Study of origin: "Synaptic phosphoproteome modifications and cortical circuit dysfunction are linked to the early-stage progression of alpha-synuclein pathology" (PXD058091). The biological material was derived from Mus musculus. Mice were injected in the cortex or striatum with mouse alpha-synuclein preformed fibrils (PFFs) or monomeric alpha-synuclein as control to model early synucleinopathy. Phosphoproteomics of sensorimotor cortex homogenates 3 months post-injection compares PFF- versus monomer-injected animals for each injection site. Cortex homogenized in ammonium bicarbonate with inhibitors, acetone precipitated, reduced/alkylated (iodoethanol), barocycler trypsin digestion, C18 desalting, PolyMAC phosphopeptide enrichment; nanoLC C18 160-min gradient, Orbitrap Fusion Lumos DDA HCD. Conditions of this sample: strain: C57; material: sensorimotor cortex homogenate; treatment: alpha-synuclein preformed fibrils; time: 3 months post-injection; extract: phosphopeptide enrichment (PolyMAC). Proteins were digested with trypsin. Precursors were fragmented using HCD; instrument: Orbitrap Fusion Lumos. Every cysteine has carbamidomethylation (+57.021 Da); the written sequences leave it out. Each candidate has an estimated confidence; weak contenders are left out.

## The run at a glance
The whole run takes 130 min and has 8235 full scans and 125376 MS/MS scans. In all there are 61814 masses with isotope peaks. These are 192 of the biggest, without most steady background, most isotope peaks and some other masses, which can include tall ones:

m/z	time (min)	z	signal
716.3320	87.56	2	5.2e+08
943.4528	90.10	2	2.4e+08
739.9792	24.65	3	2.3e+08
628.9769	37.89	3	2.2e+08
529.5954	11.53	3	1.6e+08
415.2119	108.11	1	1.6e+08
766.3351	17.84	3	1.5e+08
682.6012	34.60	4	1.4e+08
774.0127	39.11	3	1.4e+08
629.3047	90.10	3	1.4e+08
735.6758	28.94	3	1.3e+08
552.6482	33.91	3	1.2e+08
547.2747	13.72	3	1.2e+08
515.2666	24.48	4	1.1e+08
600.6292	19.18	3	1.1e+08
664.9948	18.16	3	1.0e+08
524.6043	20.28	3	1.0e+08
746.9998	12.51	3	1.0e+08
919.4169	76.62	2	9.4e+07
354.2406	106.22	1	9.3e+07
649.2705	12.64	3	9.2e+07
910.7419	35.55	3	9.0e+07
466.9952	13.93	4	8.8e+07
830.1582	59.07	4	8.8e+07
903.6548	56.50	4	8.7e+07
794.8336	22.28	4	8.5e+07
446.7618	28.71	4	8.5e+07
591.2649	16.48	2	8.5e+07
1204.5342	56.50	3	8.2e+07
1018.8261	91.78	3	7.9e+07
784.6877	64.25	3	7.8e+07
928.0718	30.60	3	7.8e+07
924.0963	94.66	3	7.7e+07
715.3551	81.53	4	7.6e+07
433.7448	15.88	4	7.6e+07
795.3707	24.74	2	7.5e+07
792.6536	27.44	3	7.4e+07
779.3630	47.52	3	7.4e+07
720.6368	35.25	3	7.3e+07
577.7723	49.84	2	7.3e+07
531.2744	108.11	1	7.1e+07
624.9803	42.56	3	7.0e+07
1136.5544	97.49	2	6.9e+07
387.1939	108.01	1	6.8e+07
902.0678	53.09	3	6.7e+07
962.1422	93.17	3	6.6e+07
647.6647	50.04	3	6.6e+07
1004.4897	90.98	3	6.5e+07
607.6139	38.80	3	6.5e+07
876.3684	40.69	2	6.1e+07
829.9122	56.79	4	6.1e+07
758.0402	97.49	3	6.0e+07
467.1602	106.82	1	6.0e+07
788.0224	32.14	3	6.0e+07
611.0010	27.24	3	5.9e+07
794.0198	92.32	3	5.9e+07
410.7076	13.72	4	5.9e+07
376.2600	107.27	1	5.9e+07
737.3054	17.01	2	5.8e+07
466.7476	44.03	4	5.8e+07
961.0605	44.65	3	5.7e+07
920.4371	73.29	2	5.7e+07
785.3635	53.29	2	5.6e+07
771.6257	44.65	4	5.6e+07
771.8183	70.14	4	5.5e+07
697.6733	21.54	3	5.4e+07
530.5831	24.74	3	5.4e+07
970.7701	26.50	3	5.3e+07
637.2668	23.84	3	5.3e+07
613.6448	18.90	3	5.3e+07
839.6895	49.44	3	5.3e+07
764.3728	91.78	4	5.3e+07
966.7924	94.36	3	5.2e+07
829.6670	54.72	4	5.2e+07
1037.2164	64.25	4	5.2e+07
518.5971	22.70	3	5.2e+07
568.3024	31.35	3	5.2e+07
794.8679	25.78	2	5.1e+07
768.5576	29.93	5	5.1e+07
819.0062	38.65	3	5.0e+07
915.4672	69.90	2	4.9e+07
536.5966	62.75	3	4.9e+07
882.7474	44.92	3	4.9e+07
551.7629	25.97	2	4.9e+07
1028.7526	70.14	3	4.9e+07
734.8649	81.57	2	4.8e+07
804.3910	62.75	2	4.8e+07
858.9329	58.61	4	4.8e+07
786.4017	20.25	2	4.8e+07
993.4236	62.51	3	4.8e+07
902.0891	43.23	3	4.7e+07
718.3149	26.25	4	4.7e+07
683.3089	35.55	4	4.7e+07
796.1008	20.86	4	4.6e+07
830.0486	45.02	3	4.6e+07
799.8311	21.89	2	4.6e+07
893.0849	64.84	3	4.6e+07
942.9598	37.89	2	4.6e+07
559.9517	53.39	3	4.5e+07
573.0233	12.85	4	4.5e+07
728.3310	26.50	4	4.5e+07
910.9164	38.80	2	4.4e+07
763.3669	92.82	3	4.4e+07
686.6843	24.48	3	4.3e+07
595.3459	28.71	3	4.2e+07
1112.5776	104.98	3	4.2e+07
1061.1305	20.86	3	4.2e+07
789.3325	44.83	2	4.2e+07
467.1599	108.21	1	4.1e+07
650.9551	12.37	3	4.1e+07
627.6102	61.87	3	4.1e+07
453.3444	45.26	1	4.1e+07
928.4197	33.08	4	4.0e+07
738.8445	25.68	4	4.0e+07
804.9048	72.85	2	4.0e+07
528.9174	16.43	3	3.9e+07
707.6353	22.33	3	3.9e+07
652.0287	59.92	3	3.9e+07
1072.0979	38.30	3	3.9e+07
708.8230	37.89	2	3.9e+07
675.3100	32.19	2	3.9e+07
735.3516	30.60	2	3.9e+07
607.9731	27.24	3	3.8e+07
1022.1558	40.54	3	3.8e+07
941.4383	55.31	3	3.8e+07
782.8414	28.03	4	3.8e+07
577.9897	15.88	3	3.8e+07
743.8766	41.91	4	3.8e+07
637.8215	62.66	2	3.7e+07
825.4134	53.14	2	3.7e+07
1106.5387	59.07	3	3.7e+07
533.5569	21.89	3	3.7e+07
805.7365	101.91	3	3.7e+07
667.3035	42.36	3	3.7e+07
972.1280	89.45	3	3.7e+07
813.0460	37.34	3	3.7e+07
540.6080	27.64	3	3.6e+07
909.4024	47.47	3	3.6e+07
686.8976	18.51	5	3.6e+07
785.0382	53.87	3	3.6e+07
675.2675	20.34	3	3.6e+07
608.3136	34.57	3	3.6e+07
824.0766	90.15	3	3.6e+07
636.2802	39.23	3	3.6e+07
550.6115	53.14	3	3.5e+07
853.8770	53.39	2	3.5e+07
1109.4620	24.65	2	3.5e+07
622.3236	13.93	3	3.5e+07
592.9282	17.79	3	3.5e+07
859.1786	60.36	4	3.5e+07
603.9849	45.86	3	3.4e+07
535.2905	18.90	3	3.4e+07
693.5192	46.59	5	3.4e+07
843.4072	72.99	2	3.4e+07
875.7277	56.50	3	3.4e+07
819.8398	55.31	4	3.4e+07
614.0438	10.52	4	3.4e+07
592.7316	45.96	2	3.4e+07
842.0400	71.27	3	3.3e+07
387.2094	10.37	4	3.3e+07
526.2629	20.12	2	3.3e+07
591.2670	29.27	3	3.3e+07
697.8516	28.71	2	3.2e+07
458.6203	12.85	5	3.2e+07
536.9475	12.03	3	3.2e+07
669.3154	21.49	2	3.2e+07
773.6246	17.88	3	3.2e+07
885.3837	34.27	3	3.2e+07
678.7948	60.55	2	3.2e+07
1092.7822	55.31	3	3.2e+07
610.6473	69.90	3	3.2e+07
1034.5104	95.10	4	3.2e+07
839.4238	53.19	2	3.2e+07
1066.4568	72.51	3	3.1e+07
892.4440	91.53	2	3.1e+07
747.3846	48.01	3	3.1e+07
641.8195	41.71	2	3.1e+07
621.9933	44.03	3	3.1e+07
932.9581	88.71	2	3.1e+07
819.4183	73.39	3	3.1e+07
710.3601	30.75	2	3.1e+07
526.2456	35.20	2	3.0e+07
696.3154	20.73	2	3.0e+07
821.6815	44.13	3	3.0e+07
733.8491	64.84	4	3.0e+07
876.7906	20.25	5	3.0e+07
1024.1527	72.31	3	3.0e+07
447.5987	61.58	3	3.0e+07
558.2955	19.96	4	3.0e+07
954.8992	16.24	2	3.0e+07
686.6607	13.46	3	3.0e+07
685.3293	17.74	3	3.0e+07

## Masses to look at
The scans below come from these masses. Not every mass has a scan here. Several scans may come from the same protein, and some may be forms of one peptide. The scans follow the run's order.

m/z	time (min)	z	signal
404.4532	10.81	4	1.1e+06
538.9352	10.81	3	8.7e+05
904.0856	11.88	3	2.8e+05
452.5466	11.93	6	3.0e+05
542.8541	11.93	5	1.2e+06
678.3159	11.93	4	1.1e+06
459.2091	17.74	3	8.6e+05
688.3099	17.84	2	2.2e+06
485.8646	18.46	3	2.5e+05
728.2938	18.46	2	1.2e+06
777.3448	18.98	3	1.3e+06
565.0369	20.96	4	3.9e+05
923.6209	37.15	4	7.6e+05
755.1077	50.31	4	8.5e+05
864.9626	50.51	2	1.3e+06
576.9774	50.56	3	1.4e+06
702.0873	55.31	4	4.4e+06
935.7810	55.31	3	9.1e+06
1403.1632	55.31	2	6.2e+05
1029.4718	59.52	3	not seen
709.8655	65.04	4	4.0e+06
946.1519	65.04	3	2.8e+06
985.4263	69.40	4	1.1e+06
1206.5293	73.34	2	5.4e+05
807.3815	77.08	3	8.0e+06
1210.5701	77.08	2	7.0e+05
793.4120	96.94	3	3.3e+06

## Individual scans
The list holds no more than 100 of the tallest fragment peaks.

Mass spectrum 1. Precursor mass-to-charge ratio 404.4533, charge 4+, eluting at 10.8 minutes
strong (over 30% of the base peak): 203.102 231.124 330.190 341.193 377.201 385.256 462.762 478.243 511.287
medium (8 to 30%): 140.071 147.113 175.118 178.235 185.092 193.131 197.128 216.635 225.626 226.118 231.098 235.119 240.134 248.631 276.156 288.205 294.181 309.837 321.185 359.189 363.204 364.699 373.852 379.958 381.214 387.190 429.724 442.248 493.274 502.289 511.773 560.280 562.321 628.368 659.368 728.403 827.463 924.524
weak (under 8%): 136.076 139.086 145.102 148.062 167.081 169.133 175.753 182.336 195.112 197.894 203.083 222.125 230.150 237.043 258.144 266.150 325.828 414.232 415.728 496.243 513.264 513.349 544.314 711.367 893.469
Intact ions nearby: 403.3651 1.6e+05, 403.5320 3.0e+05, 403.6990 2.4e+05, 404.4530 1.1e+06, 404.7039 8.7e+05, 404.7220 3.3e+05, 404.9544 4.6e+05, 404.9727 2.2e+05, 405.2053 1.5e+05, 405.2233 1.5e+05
ID: TEKHPPVS(+79.97)PGKTEK
Confidence: 0.99
Not ruled out: n/a
Fragment ions: 147.113 (y1), 169.133 (PV-CO internal), 195.112 (PP internal), 197.128 (PV internal), 203.102 (a2), 230.150 (KT internal), 231.098 (b2), 235.119 (HP internal), 248.631 (b4 2+), 258.144 (y2-H2O), 276.156 (y2), 294.181 (PPV internal), 321.185 (y6-H2O 2+), 330.190 (y6 2+), 359.189 (b3), 364.699 (y7-H3PO4 2+), 373.852 (y10 3+), 377.201 (y3), 379.958 (precursor-H3PO4 4+), 414.232 (y8-H3PO4 2+), 429.724 (b8-H3PO4 2+), 462.762 (y9-H3PO4 2+), 478.243 (b4-H2O), 496.243 (b4), 511.287 (y10-H3PO4 2+), 513.264 (PGKTE internal), 544.314 (y5-H2O), 560.280 (y10 2+), 562.321 (y5), 659.368 (y6), 728.403 (y7-H3PO4), 827.463 (y8-H3PO4), 924.524 (y9-H3PO4)

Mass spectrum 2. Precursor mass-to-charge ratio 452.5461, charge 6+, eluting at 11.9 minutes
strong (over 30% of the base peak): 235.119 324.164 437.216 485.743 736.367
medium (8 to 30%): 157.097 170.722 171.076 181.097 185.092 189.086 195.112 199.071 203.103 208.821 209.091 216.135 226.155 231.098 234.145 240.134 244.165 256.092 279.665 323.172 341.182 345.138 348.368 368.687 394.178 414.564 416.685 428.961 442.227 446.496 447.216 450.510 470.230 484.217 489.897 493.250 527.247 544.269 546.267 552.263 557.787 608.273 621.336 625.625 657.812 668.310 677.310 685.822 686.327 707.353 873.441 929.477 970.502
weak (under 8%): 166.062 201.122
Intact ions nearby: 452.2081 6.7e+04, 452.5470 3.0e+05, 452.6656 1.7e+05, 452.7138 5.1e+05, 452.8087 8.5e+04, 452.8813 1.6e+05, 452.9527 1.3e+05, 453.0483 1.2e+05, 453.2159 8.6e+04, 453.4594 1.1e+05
ID: GSEPSTEHSQKEVTQDPHKDVCSK
Confidence: 0.90
Not ruled out: n/a
Fragment ions: 216.135 (y2-H2O), 234.145 (y2), 256.092 (b3-H2O), 324.164 (y8 3+), 368.687 (y6 2+), 394.178 (y3), 437.216 (y7 2+), 485.743 (y8 2+), 493.250 (y4), 608.273 (y5), 657.812 (y11 2+), 707.353 (y12 2+), 736.367 (y6)

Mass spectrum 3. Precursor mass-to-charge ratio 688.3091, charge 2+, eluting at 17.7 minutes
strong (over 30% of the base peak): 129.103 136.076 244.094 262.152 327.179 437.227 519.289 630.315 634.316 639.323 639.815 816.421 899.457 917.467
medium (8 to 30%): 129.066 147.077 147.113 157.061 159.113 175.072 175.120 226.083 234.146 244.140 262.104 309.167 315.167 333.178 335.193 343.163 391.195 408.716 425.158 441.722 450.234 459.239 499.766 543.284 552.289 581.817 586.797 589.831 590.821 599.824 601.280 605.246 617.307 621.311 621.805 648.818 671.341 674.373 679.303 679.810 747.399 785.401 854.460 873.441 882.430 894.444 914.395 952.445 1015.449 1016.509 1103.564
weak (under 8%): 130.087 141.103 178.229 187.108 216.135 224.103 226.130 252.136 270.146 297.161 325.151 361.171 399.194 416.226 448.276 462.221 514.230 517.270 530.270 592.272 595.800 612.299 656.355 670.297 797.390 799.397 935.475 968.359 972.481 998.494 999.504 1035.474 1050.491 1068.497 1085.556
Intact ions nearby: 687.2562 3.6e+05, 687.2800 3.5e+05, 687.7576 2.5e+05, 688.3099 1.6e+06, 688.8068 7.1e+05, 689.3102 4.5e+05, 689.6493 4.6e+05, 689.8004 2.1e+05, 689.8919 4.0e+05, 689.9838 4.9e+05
ID: SSSVTS(+79.97)IDKESR
Confidence: 0.99
Not ruled out: n/a
Fragment ions: 147.077 (a2), 157.061 (b2-H2O), 175.072 (b2), 175.120 (y1), 244.094 (b3-H2O), 244.140 (y2-H2O), 262.104 (b3), 262.152 (y2), 333.178 (a4), 343.163 (b4-H2O), 361.171 (b4), 391.195 (y3), 408.716 (y7-H3PO4 2+), 459.239 (y8-H3PO4 2+), 462.221 (b5), 519.289 (y4), 552.289 (y10-H3PO4 2+), 592.272 (y10-H2O 2+), 595.800 (y11-H3PO4 2+), 601.280 (y10 2+), 634.316 (y5), 639.323 (precursor-H3PO4 2+), 679.303 (precursor-H2O 2+), 679.810 (precursor-H2O 2+ iso1), 747.399 (y6), 816.421 (y7-H3PO4), 914.395 (y7), 917.467 (y8-H3PO4), 1015.449 (y8), 1103.564 (y10-H3PO4)

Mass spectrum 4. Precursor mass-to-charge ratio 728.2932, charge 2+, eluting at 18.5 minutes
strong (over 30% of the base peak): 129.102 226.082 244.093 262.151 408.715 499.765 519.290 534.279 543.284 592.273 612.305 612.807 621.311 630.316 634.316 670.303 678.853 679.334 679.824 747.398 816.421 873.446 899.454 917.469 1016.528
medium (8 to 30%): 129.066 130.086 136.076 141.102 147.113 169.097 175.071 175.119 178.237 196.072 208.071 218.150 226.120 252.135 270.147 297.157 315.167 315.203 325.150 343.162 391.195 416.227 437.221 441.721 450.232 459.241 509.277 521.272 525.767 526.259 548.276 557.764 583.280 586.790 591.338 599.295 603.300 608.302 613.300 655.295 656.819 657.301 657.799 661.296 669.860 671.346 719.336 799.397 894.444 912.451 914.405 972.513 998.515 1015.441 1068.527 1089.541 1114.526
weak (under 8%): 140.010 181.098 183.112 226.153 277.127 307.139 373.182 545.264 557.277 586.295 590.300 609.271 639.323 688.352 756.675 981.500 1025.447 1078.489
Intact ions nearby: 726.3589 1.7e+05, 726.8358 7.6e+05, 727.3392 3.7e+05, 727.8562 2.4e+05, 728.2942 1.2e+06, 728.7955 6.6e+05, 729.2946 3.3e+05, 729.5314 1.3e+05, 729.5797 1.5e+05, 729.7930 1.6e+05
Compared with scan 3, the neutral mass is about 79.97 Da heavier. Shared peaks include scan 3's y1, y2, y3, y4, y5, y6, y7 and y8.
ID: SSS(+79.97)VTS(+79.97)IDKESR
Confidence: 0.98
Not ruled out: n/a
Fragment ions: 175.071 (b2), 175.119 (y1), 244.093 (b3-H3PO4), 262.151 (y2), 343.162 (b4-H3PO4), 373.182 (y3-H2O), 391.195 (y3), 408.715 (y7-H3PO4 2+), 459.241 (y8-H3PO4 2+), 519.290 (y4), 557.764 (y9 2+), 592.273 (y10-H3PO4 2+), 634.316 (y5), 747.398 (y6), 816.421 (y7-H3PO4), 914.405 (y7), 917.469 (y8-H3PO4), 1015.441 (y8), 1016.528 (y9-H3PO4), 1114.526 (y9)

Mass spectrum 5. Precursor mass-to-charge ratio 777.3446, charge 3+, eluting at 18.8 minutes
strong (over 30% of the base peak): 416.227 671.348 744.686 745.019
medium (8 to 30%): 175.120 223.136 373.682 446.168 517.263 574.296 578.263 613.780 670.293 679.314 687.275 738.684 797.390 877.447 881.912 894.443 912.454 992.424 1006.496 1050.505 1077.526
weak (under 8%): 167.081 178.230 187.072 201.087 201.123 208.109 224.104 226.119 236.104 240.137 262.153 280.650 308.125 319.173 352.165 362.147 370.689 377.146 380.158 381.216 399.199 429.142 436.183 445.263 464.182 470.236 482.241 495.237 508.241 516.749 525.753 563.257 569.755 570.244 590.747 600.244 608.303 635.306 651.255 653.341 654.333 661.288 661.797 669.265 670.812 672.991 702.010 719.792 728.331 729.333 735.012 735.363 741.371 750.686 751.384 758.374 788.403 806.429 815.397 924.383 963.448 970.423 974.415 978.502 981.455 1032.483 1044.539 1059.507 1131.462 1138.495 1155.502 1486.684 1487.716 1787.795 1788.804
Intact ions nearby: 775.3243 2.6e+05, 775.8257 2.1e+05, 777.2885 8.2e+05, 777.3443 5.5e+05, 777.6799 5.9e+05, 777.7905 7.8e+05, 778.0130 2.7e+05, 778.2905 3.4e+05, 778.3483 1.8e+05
ID: ESPRPPAAAEAPAGS(+79.97)DGEDGGRR
Confidence: 0.90
Not ruled out: n/a
Fragment ions: 175.120 (y1), 223.136 (y4 2+), 226.119 (PAG internal), 240.137 (PAA internal), 280.650 (y5 2+), 373.682 (y7 2+), 445.263 (y4), 470.236 (b4), 495.237 (b10-NH3 2+), 578.263 (y12-H3PO4 2+), 613.780 (y13-H3PO4 2+), 729.333 (y7-NH3), 744.686 (precursor-H3PO4 3+), 745.019 (precursor-H3PO4 3+ iso1), 788.403 (b8-H2O), 877.447 (b9), 881.912 (y19-H3PO4 2+), 978.502 (a10), 1006.496 (b10), 1077.526 (b11), 1486.684 (b16-H3PO4), 1787.795 (b19-H3PO4), 1788.804 (b19-H3PO4 iso1)

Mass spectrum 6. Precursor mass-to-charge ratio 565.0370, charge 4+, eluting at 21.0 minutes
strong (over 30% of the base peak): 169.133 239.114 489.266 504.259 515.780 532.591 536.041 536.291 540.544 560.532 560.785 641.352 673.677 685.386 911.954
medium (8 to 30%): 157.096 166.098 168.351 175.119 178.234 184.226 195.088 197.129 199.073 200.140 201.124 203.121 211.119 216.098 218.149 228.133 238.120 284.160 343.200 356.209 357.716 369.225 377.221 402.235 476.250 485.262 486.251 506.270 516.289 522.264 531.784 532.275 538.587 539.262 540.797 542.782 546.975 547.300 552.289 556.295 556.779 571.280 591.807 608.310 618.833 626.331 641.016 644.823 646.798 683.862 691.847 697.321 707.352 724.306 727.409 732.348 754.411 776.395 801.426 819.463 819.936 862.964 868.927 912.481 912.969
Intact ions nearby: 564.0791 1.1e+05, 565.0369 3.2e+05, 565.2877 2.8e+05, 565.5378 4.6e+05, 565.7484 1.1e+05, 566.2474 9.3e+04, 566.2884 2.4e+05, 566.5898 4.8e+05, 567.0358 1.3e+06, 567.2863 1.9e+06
ID: HTPVSPSSKNEKLS(+79.97)PVSPSAK
Confidence: 0.85
Not ruled out: HTPVSPSS(+79.97)KNEKLSPVSPSAK [0.10]
Fragment ions (best match): 200.140 (y2-H2O), 201.124 (y2-NH3), 211.119 (a2), 218.149 (y2), 239.114 (b2), 284.160 (PVS internal), 343.200 (y7 2+), 402.235 (y4), 489.266 (y5), 504.259 (b5-H2O), 522.264 (b5), 540.544 (precursor-H3PO4 4+), 540.797 (precursor-H3PO4 4+ iso1), 560.532 (precursor-H2O 4+), 560.785 (precursor-NH3 4+), 608.310 (y17 3+), 673.677 (y19 3+), 685.386 (y7), 707.352 (y20 3+), 727.409 (y14-H3PO4 2+), 754.411 (y8-H3PO4), 776.395 (y14 2+), 862.964 (y17-H3PO4 2+), 911.954 (y17 2+), 912.481 (y18-H3PO4 2+)

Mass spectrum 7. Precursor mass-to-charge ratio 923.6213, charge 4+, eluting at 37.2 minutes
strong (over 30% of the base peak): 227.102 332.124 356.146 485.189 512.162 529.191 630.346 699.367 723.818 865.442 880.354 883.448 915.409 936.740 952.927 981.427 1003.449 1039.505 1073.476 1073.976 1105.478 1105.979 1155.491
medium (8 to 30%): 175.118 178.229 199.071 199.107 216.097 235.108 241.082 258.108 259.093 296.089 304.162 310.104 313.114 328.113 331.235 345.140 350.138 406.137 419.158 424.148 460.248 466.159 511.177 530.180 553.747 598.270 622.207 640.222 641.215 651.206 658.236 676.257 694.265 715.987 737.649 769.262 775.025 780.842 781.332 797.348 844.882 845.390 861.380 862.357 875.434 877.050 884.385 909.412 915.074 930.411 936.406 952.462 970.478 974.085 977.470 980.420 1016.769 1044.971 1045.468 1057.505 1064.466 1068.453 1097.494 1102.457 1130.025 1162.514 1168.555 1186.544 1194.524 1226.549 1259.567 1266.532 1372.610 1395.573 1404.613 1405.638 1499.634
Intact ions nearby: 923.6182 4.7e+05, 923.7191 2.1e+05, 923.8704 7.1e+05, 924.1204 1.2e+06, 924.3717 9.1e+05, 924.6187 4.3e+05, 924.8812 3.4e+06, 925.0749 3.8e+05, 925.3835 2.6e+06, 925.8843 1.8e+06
ID: ES(+79.97)ESDQEPEEEIGM(+15.99)TSEKNPQDEQERMEER
Confidence: 0.65
Not ruled out: ESES(+79.97)DQEPEEEIGM(+15.99)TSEKNPQDEQERMEER [0.35]
Fragment ions (best match): 175.118 (y1), 199.071 (b2-H3PO4), 304.162 (y2), 328.113 (b3-H3PO4), 530.180 (b5-H3PO4), 553.747 (y8 2+), 658.236 (b6-H3PO4), 723.818 (y11 2+), 775.025 (y19 3+), 780.842 (y12 2+), 844.882 (y13 2+), 845.390 (y13 2+ iso1), 909.412 (y14 2+), 936.406 (y23 3+), 936.740 (y23 3+ iso1), 952.927 (y15 2+), 1003.449 (y16 2+), 1068.453 (y17-NH3 2+), 1073.476 (y18-CH4SO 2+), 1073.976 (y18-CH4SO 2+ iso1), 1105.478 (y18 2+), 1105.979 (y18 2+ iso1), 1226.549 (y20 2+), 1395.573 (y23-NH3 2+)

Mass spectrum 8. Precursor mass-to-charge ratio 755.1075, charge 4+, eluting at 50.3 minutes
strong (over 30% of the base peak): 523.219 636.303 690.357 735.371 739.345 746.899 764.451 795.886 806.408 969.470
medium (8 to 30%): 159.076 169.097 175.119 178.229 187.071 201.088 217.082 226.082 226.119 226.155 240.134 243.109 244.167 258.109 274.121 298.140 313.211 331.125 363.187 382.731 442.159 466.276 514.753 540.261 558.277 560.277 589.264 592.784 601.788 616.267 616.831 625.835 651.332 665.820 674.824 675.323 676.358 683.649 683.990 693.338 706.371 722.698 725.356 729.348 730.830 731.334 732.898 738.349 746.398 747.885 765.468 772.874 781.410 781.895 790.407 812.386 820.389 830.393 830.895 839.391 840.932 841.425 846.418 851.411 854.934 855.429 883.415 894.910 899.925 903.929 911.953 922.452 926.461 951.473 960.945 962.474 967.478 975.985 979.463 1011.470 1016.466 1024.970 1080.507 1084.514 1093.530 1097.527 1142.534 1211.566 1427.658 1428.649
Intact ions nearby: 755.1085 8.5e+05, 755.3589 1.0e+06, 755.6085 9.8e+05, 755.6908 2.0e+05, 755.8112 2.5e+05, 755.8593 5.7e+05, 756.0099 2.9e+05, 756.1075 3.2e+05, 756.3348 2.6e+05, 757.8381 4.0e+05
ID: RRPVSVS(+79.97)PSSSQEISENQYAVICSEK
Confidence: 0.80
Not ruled out: RRPVS(+79.97)VSPSSSQEISENQYAVICSEK [0.15]
Fragment ions (best match): 217.082 (SE internal), 243.109 (NQ internal), 258.109 (QE internal), 274.121 (IC internal), 313.211 (b2), 331.125 (SEN internal), 363.187 (y3), 382.731 (b7-H3PO4 2+), 514.753 (b9-H2O 2+), 523.219 (y4), 540.261 (y9-H2O 2+), 558.277 (b10-H2O 2+), 601.788 (b11-H2O 2+), 625.835 (b12-H3PO4 2+), 636.303 (y5), 665.820 (b12-H2O 2+), 674.824 (b12 2+), 675.323 (b12 2+ iso1), 683.649 (b18 3+), 690.357 (b13-H3PO4 2+), 730.830 (b13-NH3 2+), 731.334 (b13-NH3 2+ iso1), 735.371 (y6), 739.345 (b13 2+), 746.899 (b14-H3PO4 2+), 764.451 (b7-H3PO4), 790.407 (b15-H3PO4 2+), 795.886 (b14 2+), 806.408 (y7), 830.393 (b15-H2O 2+), 830.895 (b15-NH3 2+), 839.391 (b15 2+), 854.934 (b16-H3PO4 2+), 855.429 (b16-H3PO4 2+ iso1), 894.910 (b16-H2O 2+), 903.929 (b16 2+), 911.953 (b17-H3PO4 2+), 951.473 (y8-H2O), 960.945 (b17 2+), 969.470 (y8), 975.985 (b18-H3PO4 2+), 1016.466 (b18-NH3 2+), 1024.970 (b18 2+), 1080.507 (y9-NH3), 1097.527 (y9), 1211.566 (y10), 1427.658 (y12)

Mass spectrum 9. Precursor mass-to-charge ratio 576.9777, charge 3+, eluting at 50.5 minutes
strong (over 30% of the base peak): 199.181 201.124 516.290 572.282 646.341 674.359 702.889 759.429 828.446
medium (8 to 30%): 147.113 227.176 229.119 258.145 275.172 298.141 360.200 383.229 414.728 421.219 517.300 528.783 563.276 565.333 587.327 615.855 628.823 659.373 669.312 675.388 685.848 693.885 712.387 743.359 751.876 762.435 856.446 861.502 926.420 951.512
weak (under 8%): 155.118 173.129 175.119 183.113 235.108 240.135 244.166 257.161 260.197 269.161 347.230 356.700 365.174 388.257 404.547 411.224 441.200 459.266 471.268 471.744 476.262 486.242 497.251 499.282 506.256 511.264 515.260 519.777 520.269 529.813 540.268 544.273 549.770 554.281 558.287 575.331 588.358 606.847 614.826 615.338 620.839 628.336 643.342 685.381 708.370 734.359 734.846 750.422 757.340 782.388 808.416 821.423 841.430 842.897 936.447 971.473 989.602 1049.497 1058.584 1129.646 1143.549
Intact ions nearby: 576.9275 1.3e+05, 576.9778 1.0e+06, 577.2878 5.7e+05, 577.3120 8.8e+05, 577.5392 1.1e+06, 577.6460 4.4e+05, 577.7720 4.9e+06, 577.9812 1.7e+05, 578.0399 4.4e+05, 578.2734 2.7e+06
ID: ILSSTAS(+79.97)KVSSAGLSLK
Confidence: 0.98
Not ruled out: n/a
Fragment ions: 147.113 (y1), 199.181 (a2), 227.176 (b2), 240.135 (GLS-H2O internal), 258.145 (GLS internal), 260.197 (y2), 347.230 (y3), 383.229 (b4-H2O), 529.813 (y11-H3PO4 2+), 565.333 (y12-H3PO4 2+), 615.855 (y13-H3PO4 2+), 659.373 (y14-H3PO4 2+), 702.889 (y15-H3PO4 2+), 708.370 (y14 2+), 743.359 (y15-NH3 2+), 751.876 (y15 2+), 759.429 (y16-H3PO4 2+), 762.435 (y8), 808.416 (y16 2+), 861.502 (y9), 989.602 (y10), 1129.646 (y12-H3PO4)
Another precursor seems to contribute: RLTGFHETSNINDFSAGVANR (4+), giving 175.119 (y1), 360.200 (y3), 459.266 (y4), 516.290 (y5), 575.331 (b5), 587.327 (y6), 674.359 (y7), 712.387 (b6), 821.423 (y8), 841.430 (b7), 1143.549 (b10)

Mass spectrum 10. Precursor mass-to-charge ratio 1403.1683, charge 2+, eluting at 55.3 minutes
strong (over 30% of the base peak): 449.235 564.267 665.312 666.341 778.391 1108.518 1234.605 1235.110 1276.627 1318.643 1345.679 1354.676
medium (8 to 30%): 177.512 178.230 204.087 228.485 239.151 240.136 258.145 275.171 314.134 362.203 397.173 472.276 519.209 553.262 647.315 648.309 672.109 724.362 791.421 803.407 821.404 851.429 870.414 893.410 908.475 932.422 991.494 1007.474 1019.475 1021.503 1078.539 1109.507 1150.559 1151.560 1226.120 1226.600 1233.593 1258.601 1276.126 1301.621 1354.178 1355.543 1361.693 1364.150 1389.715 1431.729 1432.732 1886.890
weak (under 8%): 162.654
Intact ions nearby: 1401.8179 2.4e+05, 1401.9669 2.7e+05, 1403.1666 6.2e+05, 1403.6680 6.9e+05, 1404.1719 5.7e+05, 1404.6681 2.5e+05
ID: VGT(+79.97)PTDIHSEKELPITNDITDSSQK
Confidence: 0.95
Not ruled out: n/a
Fragment ions: 240.136 (b3-H3PO4), 258.145 (y2-NH3), 275.171 (y2), 314.134 (PTD internal), 362.203 (y3), 449.235 (y4), 553.262 (b6-H3PO4), 564.267 (y5), 665.312 (y6), 666.341 (b7-H3PO4), 778.391 (y7), 803.407 (b8-H3PO4), 893.410 (y8), 1007.474 (y9), 1019.475 (b10-H3PO4), 1021.503 (y18 2+), 1108.518 (y10), 1234.605 (y22 2+), 1235.110 (y22 2+ iso1), 1276.126 (y23-H3PO4 2+), 1276.627 (b12-H3PO4), 1301.621 (y12-NH3), 1318.643 (y12), 1354.178 (precursor-H3PO4 2+), 1389.715 (b13-H3PO4), 1431.729 (y13), 1432.732 (y13 iso1)

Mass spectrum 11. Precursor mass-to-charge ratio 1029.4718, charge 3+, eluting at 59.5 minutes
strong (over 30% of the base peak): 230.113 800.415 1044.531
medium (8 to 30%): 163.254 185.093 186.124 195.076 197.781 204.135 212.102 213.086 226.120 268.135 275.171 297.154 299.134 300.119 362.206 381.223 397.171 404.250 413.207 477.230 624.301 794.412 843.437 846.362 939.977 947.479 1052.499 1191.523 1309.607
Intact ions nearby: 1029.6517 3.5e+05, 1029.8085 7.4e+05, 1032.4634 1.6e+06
ID: TQSESETQESLT(+79.97)PSEVTKPFPPSDASVK
Confidence: 0.30
Not ruled out: TQSES(+79.97)ETQESLTPSEVTKPFPPSDASVK [0.10]; TQSESETQES(+79.97)LTPSEVTKPFPPSDASVK [0.10]; TQS(+79.97)ESETQESLTPSEVTKPFPPSDASVK [0.05]
Fragment ions (best match): 185.093 (PS internal), 212.102 (b2-H2O), 213.086 (b2-NH3), 230.113 (b2), 299.134 (b3-H2O), 300.119 (b3-NH3), 397.171 (PPSD internal), 404.250 (y4), 800.415 (y8), 843.437 (y16 2+), 947.479 (y9), 1044.531 (y10)

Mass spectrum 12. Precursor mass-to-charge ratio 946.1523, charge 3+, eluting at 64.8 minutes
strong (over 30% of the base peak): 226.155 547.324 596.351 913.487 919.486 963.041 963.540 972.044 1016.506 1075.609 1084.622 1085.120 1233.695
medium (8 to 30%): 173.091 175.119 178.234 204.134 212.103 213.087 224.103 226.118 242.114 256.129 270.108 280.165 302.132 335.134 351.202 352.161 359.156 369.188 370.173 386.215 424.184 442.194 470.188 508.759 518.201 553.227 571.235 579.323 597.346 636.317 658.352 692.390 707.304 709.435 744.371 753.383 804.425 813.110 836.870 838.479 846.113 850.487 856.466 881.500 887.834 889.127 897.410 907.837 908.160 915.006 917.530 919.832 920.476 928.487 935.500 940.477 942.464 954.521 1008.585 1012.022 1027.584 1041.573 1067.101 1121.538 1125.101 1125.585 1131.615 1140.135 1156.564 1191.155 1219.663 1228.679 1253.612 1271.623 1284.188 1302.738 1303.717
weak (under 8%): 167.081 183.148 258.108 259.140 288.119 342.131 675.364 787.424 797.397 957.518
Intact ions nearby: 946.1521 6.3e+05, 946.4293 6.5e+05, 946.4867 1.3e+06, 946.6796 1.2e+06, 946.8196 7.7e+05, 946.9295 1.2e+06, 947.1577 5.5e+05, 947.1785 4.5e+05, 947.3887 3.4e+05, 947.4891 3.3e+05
ID: TAEGTEPKPQGAIRS(+79.97)PQGLELPLPNR
Confidence: 0.99
Not ruled out: n/a
Fragment ions: 173.091 (b2), 175.119 (y1), 258.108 (AEG internal), 270.108 (EGT-H2O internal), 288.119 (EGT internal), 302.132 (b3), 359.156 (b4), 369.188 (y3-NH3), 386.215 (y3), 442.194 (b5-H2O), 571.235 (b6-H2O), 579.323 (y5-NH3), 596.351 (y5), 709.435 (y6), 753.383 (b15-H3PO4 2+), 838.479 (y7), 850.487 (y16-H3PO4 2+), 913.487 (precursor-H3PO4 3+), 940.477 (precursor-NH3 3+), 963.041 (y18-H3PO4 2+), 963.540 (y18-H3PO4 2+ iso1), 1008.585 (y9), 1012.022 (y18 2+), 1075.609 (y20-H3PO4 2+), 1140.135 (y21-H3PO4 2+), 1233.695 (y11)

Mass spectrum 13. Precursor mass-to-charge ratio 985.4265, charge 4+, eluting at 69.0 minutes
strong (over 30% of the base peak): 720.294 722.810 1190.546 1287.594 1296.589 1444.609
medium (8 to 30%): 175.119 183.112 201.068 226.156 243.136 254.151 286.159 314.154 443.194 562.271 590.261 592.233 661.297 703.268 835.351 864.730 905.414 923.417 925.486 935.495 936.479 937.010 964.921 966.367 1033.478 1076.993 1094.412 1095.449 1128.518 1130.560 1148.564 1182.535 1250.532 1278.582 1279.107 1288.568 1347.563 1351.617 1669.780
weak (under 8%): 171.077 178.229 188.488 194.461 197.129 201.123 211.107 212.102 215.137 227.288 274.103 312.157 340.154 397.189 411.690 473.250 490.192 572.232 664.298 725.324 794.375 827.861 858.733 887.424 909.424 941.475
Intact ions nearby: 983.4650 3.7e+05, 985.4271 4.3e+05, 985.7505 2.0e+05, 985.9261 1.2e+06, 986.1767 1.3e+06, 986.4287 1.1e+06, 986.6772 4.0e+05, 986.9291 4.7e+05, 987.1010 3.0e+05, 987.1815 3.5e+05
ID: MS(+79.97)LEFATGDSTQPNGGLSHTGTPKPPGVQMDQPCCR
Confidence: 0.85
Not ruled out: n/a
Fragment ions: 175.119 (y1), 183.112 (LS-H2O internal), 201.068 (b2-H3PO4), 201.123 (LS internal), 212.102 (PN internal), 226.156 (PK internal), 243.136 (LE internal), 254.151 (PGV internal), 274.103 (TGD internal), 314.154 (b3-H3PO4), 443.194 (b4-H3PO4), 590.261 (b5-H3PO4), 592.233 (y4), 661.297 (b6-H3PO4), 703.268 (y5-NH3), 720.294 (y5), 722.810 (y12 2+), 864.730 (b25 3+), 905.414 (y16-H2O 2+), 966.367 (y7), 1033.478 (y18 2+), 1076.993 (y19 2+), 1094.412 (y8), 1190.546 (y22 2+), 1250.532 (y10), 1287.594 (b25-H2O 2+), 1296.589 (b25 2+), 1347.563 (y11), 1351.617 (y25-NH3 2+), 1444.609 (y12), 1669.780 (y14)

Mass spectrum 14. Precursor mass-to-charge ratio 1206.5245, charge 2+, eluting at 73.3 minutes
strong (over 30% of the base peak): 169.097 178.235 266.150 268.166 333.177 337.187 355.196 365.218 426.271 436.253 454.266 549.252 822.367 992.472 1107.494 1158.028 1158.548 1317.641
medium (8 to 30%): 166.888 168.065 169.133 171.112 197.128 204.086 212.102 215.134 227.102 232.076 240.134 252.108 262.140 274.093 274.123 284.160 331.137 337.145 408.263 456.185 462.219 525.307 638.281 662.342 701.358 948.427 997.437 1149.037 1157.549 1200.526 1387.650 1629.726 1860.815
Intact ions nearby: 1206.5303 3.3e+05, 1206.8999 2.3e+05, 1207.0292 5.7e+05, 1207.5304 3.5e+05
ID: APVSVACGGES(+79.97)PLDGICLSEADK
Confidence: 0.99
Not ruled out: n/a
Fragment ions: 169.097 (b2), 169.133 (PV-CO internal), 171.112 (VA internal), 197.128 (PV internal), 232.076 (AC internal), 262.140 (y2), 266.150 (PVS-H2O internal), 268.166 (b3), 274.123 (IC internal), 284.160 (PVS internal), 333.177 (y3), 337.187 (b4-H2O), 355.196 (b4), 426.271 (a5), 436.253 (b5-H2O), 454.266 (b5), 462.219 (y4), 525.307 (b6), 549.252 (y5), 662.342 (y6), 822.367 (y7), 992.472 (y9), 997.437 (b11-H3PO4), 1107.494 (y10), 1157.549 (precursor-H3PO4 2+), 1317.641 (y12), 1860.815 (y18-H3PO4)

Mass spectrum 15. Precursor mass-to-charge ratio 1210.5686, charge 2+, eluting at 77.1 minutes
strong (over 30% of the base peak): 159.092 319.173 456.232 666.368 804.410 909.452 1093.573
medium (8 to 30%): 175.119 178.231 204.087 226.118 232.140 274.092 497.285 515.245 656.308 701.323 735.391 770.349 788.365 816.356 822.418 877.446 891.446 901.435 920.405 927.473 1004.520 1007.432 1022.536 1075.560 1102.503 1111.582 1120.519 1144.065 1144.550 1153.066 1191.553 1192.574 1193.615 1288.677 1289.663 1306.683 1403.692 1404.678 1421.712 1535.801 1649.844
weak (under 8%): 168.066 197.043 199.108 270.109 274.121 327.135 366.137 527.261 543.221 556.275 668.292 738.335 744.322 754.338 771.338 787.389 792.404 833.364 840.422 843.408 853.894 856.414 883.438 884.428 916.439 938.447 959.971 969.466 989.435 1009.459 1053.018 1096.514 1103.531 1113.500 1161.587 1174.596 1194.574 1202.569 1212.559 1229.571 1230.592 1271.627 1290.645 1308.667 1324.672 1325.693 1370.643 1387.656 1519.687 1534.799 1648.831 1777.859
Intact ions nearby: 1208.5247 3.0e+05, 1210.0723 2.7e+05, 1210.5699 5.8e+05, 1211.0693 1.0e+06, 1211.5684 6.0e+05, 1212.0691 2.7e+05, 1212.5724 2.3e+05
ID: LSWGTENLDNVALSSS(+79.97)PIHSGR
Confidence: 0.99
Not ruled out: n/a
Fragment ions: 159.092 (imm(W)), 175.119 (y1), 232.140 (y2), 274.121 (SW internal), 319.173 (y3), 456.232 (y4), 527.261 (b5-H2O), 656.308 (b6-H2O), 666.368 (y6), 735.391 (y7-H3PO4), 770.349 (b7-H2O), 771.338 (b7-NH3), 788.365 (b7), 816.356 (y7-NH3), 822.418 (y8-H3PO4), 833.364 (y7), 883.438 (b8-H2O), 884.428 (b8-NH3), 901.435 (b8), 909.452 (y9-H3PO4), 920.405 (y8), 938.447 (y17 2+), 989.435 (y9-H2O), 1007.432 (y9), 1022.536 (y10-H3PO4), 1093.573 (y11-H3PO4), 1102.503 (y10-H2O), 1113.500 (b10-NH3), 1120.519 (y10), 1161.587 (precursor-H3PO4 2+), 1191.553 (y11), 1212.559 (b11-NH3), 1229.571 (b11), 1290.645 (y12), 1306.683 (y13-H3PO4), 1387.656 (y13-NH3), 1404.678 (y13), 1421.712 (y14-H3PO4), 1519.687 (y14), 1534.799 (y15-H3PO4), 1535.801 (y15-H3PO4 iso1), 1648.831 (y16-H3PO4), 1649.844 (y16-H3PO4 iso1), 1777.859 (y17-H3PO4)

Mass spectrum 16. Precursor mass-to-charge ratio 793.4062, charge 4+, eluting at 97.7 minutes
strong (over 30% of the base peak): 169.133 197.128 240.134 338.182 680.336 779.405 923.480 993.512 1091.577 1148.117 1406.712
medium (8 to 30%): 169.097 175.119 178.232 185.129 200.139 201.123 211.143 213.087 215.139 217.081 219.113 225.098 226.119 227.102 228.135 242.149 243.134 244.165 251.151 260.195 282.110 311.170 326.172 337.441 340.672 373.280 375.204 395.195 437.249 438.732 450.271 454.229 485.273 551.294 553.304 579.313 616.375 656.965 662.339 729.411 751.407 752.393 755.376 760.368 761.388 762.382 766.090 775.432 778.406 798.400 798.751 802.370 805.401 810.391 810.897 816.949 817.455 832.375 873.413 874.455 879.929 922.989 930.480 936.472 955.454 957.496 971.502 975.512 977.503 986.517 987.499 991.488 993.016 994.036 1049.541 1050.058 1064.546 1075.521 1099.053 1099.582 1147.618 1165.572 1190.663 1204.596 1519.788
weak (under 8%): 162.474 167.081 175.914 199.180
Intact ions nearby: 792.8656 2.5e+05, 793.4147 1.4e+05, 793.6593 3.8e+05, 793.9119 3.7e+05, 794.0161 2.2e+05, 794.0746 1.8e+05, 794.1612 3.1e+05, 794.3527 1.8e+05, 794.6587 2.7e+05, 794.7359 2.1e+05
ID: SHLVNEVPVLAS(+79.97)PDLLSEVSEMKQDLIK
Confidence: 0.99
Not ruled out: n/a
Fragment ions: 169.133 (VP-CO internal), 185.129 (LA internal), 197.128 (VP internal), 201.123 (LS internal), 213.087 (PD internal), 217.081 (SE internal), 225.098 (b2), 251.151 (HL internal), 260.195 (y2), 326.172 (EVP internal), 338.182 (b3), 340.672 (b6 2+), 373.280 (y3), 437.249 (b4), 438.732 (b8 2+), 485.273 (KQDL internal), 551.294 (b5), 616.375 (y5), 680.336 (b6), 751.407 (y13-H2O 2+), 761.388 (b7-H2O), 762.382 (b7-NH3), 779.405 (b7), 816.949 (y14 2+), 817.455 (y14 2+ iso1), 874.455 (y15 2+), 922.989 (y16 2+), 957.496 (y17-H3PO4 2+), 993.016 (y18-H3PO4 2+), 993.512 (y18-H3PO4 2+ iso1), 1075.521 (b20-NH3 2+), 1091.577 (y9), 1099.582 (b21-H3PO4 2+), 1147.618 (y21-H3PO4 2+), 1148.117 (y21-H3PO4 2+ iso1), 1406.712 (y12), 1519.788 (y13)

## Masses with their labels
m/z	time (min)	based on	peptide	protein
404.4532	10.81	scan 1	TEKHPPVS(+79.97)PGKTEK	Ank2
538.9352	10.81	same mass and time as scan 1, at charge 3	TEKHPPVS(+79.97)PGKTEK	Ank2
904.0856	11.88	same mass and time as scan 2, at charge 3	GSEPSTEHSQKEVTQDPHKDVCSK	Ank2
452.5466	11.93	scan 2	GSEPSTEHSQKEVTQDPHKDVCSK	Ank2
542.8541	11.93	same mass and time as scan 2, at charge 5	GSEPSTEHSQKEVTQDPHKDVCSK	Ank2
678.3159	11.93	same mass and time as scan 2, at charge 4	GSEPSTEHSQKEVTQDPHKDVCSK	Ank2
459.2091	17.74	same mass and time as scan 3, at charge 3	SSSVTS(+79.97)IDKESR	Stxbp5
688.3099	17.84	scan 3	SSSVTS(+79.97)IDKESR	Stxbp5
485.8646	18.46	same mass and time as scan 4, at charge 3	SSS(+79.97)VTS(+79.97)IDKESR	Stxbp5
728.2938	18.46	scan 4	SSS(+79.97)VTS(+79.97)IDKESR	Stxbp5
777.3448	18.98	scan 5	ESPRPPAAAEAPAGS(+79.97)DGEDGGRR	Larp1
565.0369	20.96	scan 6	HTPVSPSSKNEKLS(+79.97)PVSPSAK (site uncertain)	Ank2
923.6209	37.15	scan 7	ES(+79.97)ESDQEPEEEIGM(+15.99)TSEKNPQDEQERMEER (site uncertain)	a variant or close relative of Ank2
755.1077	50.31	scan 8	RRPVSVS(+79.97)PSSSQEISENQYAVICSEK (site uncertain)	Stxbp5
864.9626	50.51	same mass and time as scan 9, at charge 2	ILSSTAS(+79.97)KVSSAGLSLK	Ina
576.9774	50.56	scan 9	ILSSTAS(+79.97)KVSSAGLSLK	Ina
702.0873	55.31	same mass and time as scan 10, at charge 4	VGT(+79.97)PTDIHSEKELPITNDITDSSQK	Ank2
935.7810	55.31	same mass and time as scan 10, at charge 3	VGT(+79.97)PTDIHSEKELPITNDITDSSQK	Ank2
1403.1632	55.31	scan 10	VGT(+79.97)PTDIHSEKELPITNDITDSSQK	Ank2
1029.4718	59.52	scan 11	TQSESETQESLT(+79.97)PSEVTKPFPPSDASVK (only a guess)	Ank2, if the peptide is right
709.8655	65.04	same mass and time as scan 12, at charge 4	TAEGTEPKPQGAIRS(+79.97)PQGLELPLPNR	Ank2
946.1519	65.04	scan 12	TAEGTEPKPQGAIRS(+79.97)PQGLELPLPNR	Ank2
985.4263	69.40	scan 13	MS(+79.97)LEFATGDSTQPNGGLSHTGTPKPPGVQMDQPCCR	Sh3gl2
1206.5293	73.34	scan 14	APVSVACGGES(+79.97)PLDGICLSEADK	Tacc1
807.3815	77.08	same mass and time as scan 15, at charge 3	LSWGTENLDNVALSSS(+79.97)PIHSGR	a variant or close relative of Ank2
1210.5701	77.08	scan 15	LSWGTENLDNVALSSS(+79.97)PIHSGR	a variant or close relative of Ank2
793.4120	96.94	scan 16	SHLVNEVPVLAS(+79.97)PDLLSEVSEMKQDLIK	Ank2

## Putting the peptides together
- Scans 1, 2, 6, 7, 10, 12, 15 and 16: 8 peptides of Ankyrin-2 (Ank2, Q8C8R3) or of its close relatives. Scan 11 may belong here too.
- Scans 3, 4 and 8: 2 peptides of Syntaxin-binding protein 5 (Stxbp5, Q8K400). These scans cover residues 781-792 and 897-922 of its 1152 residues.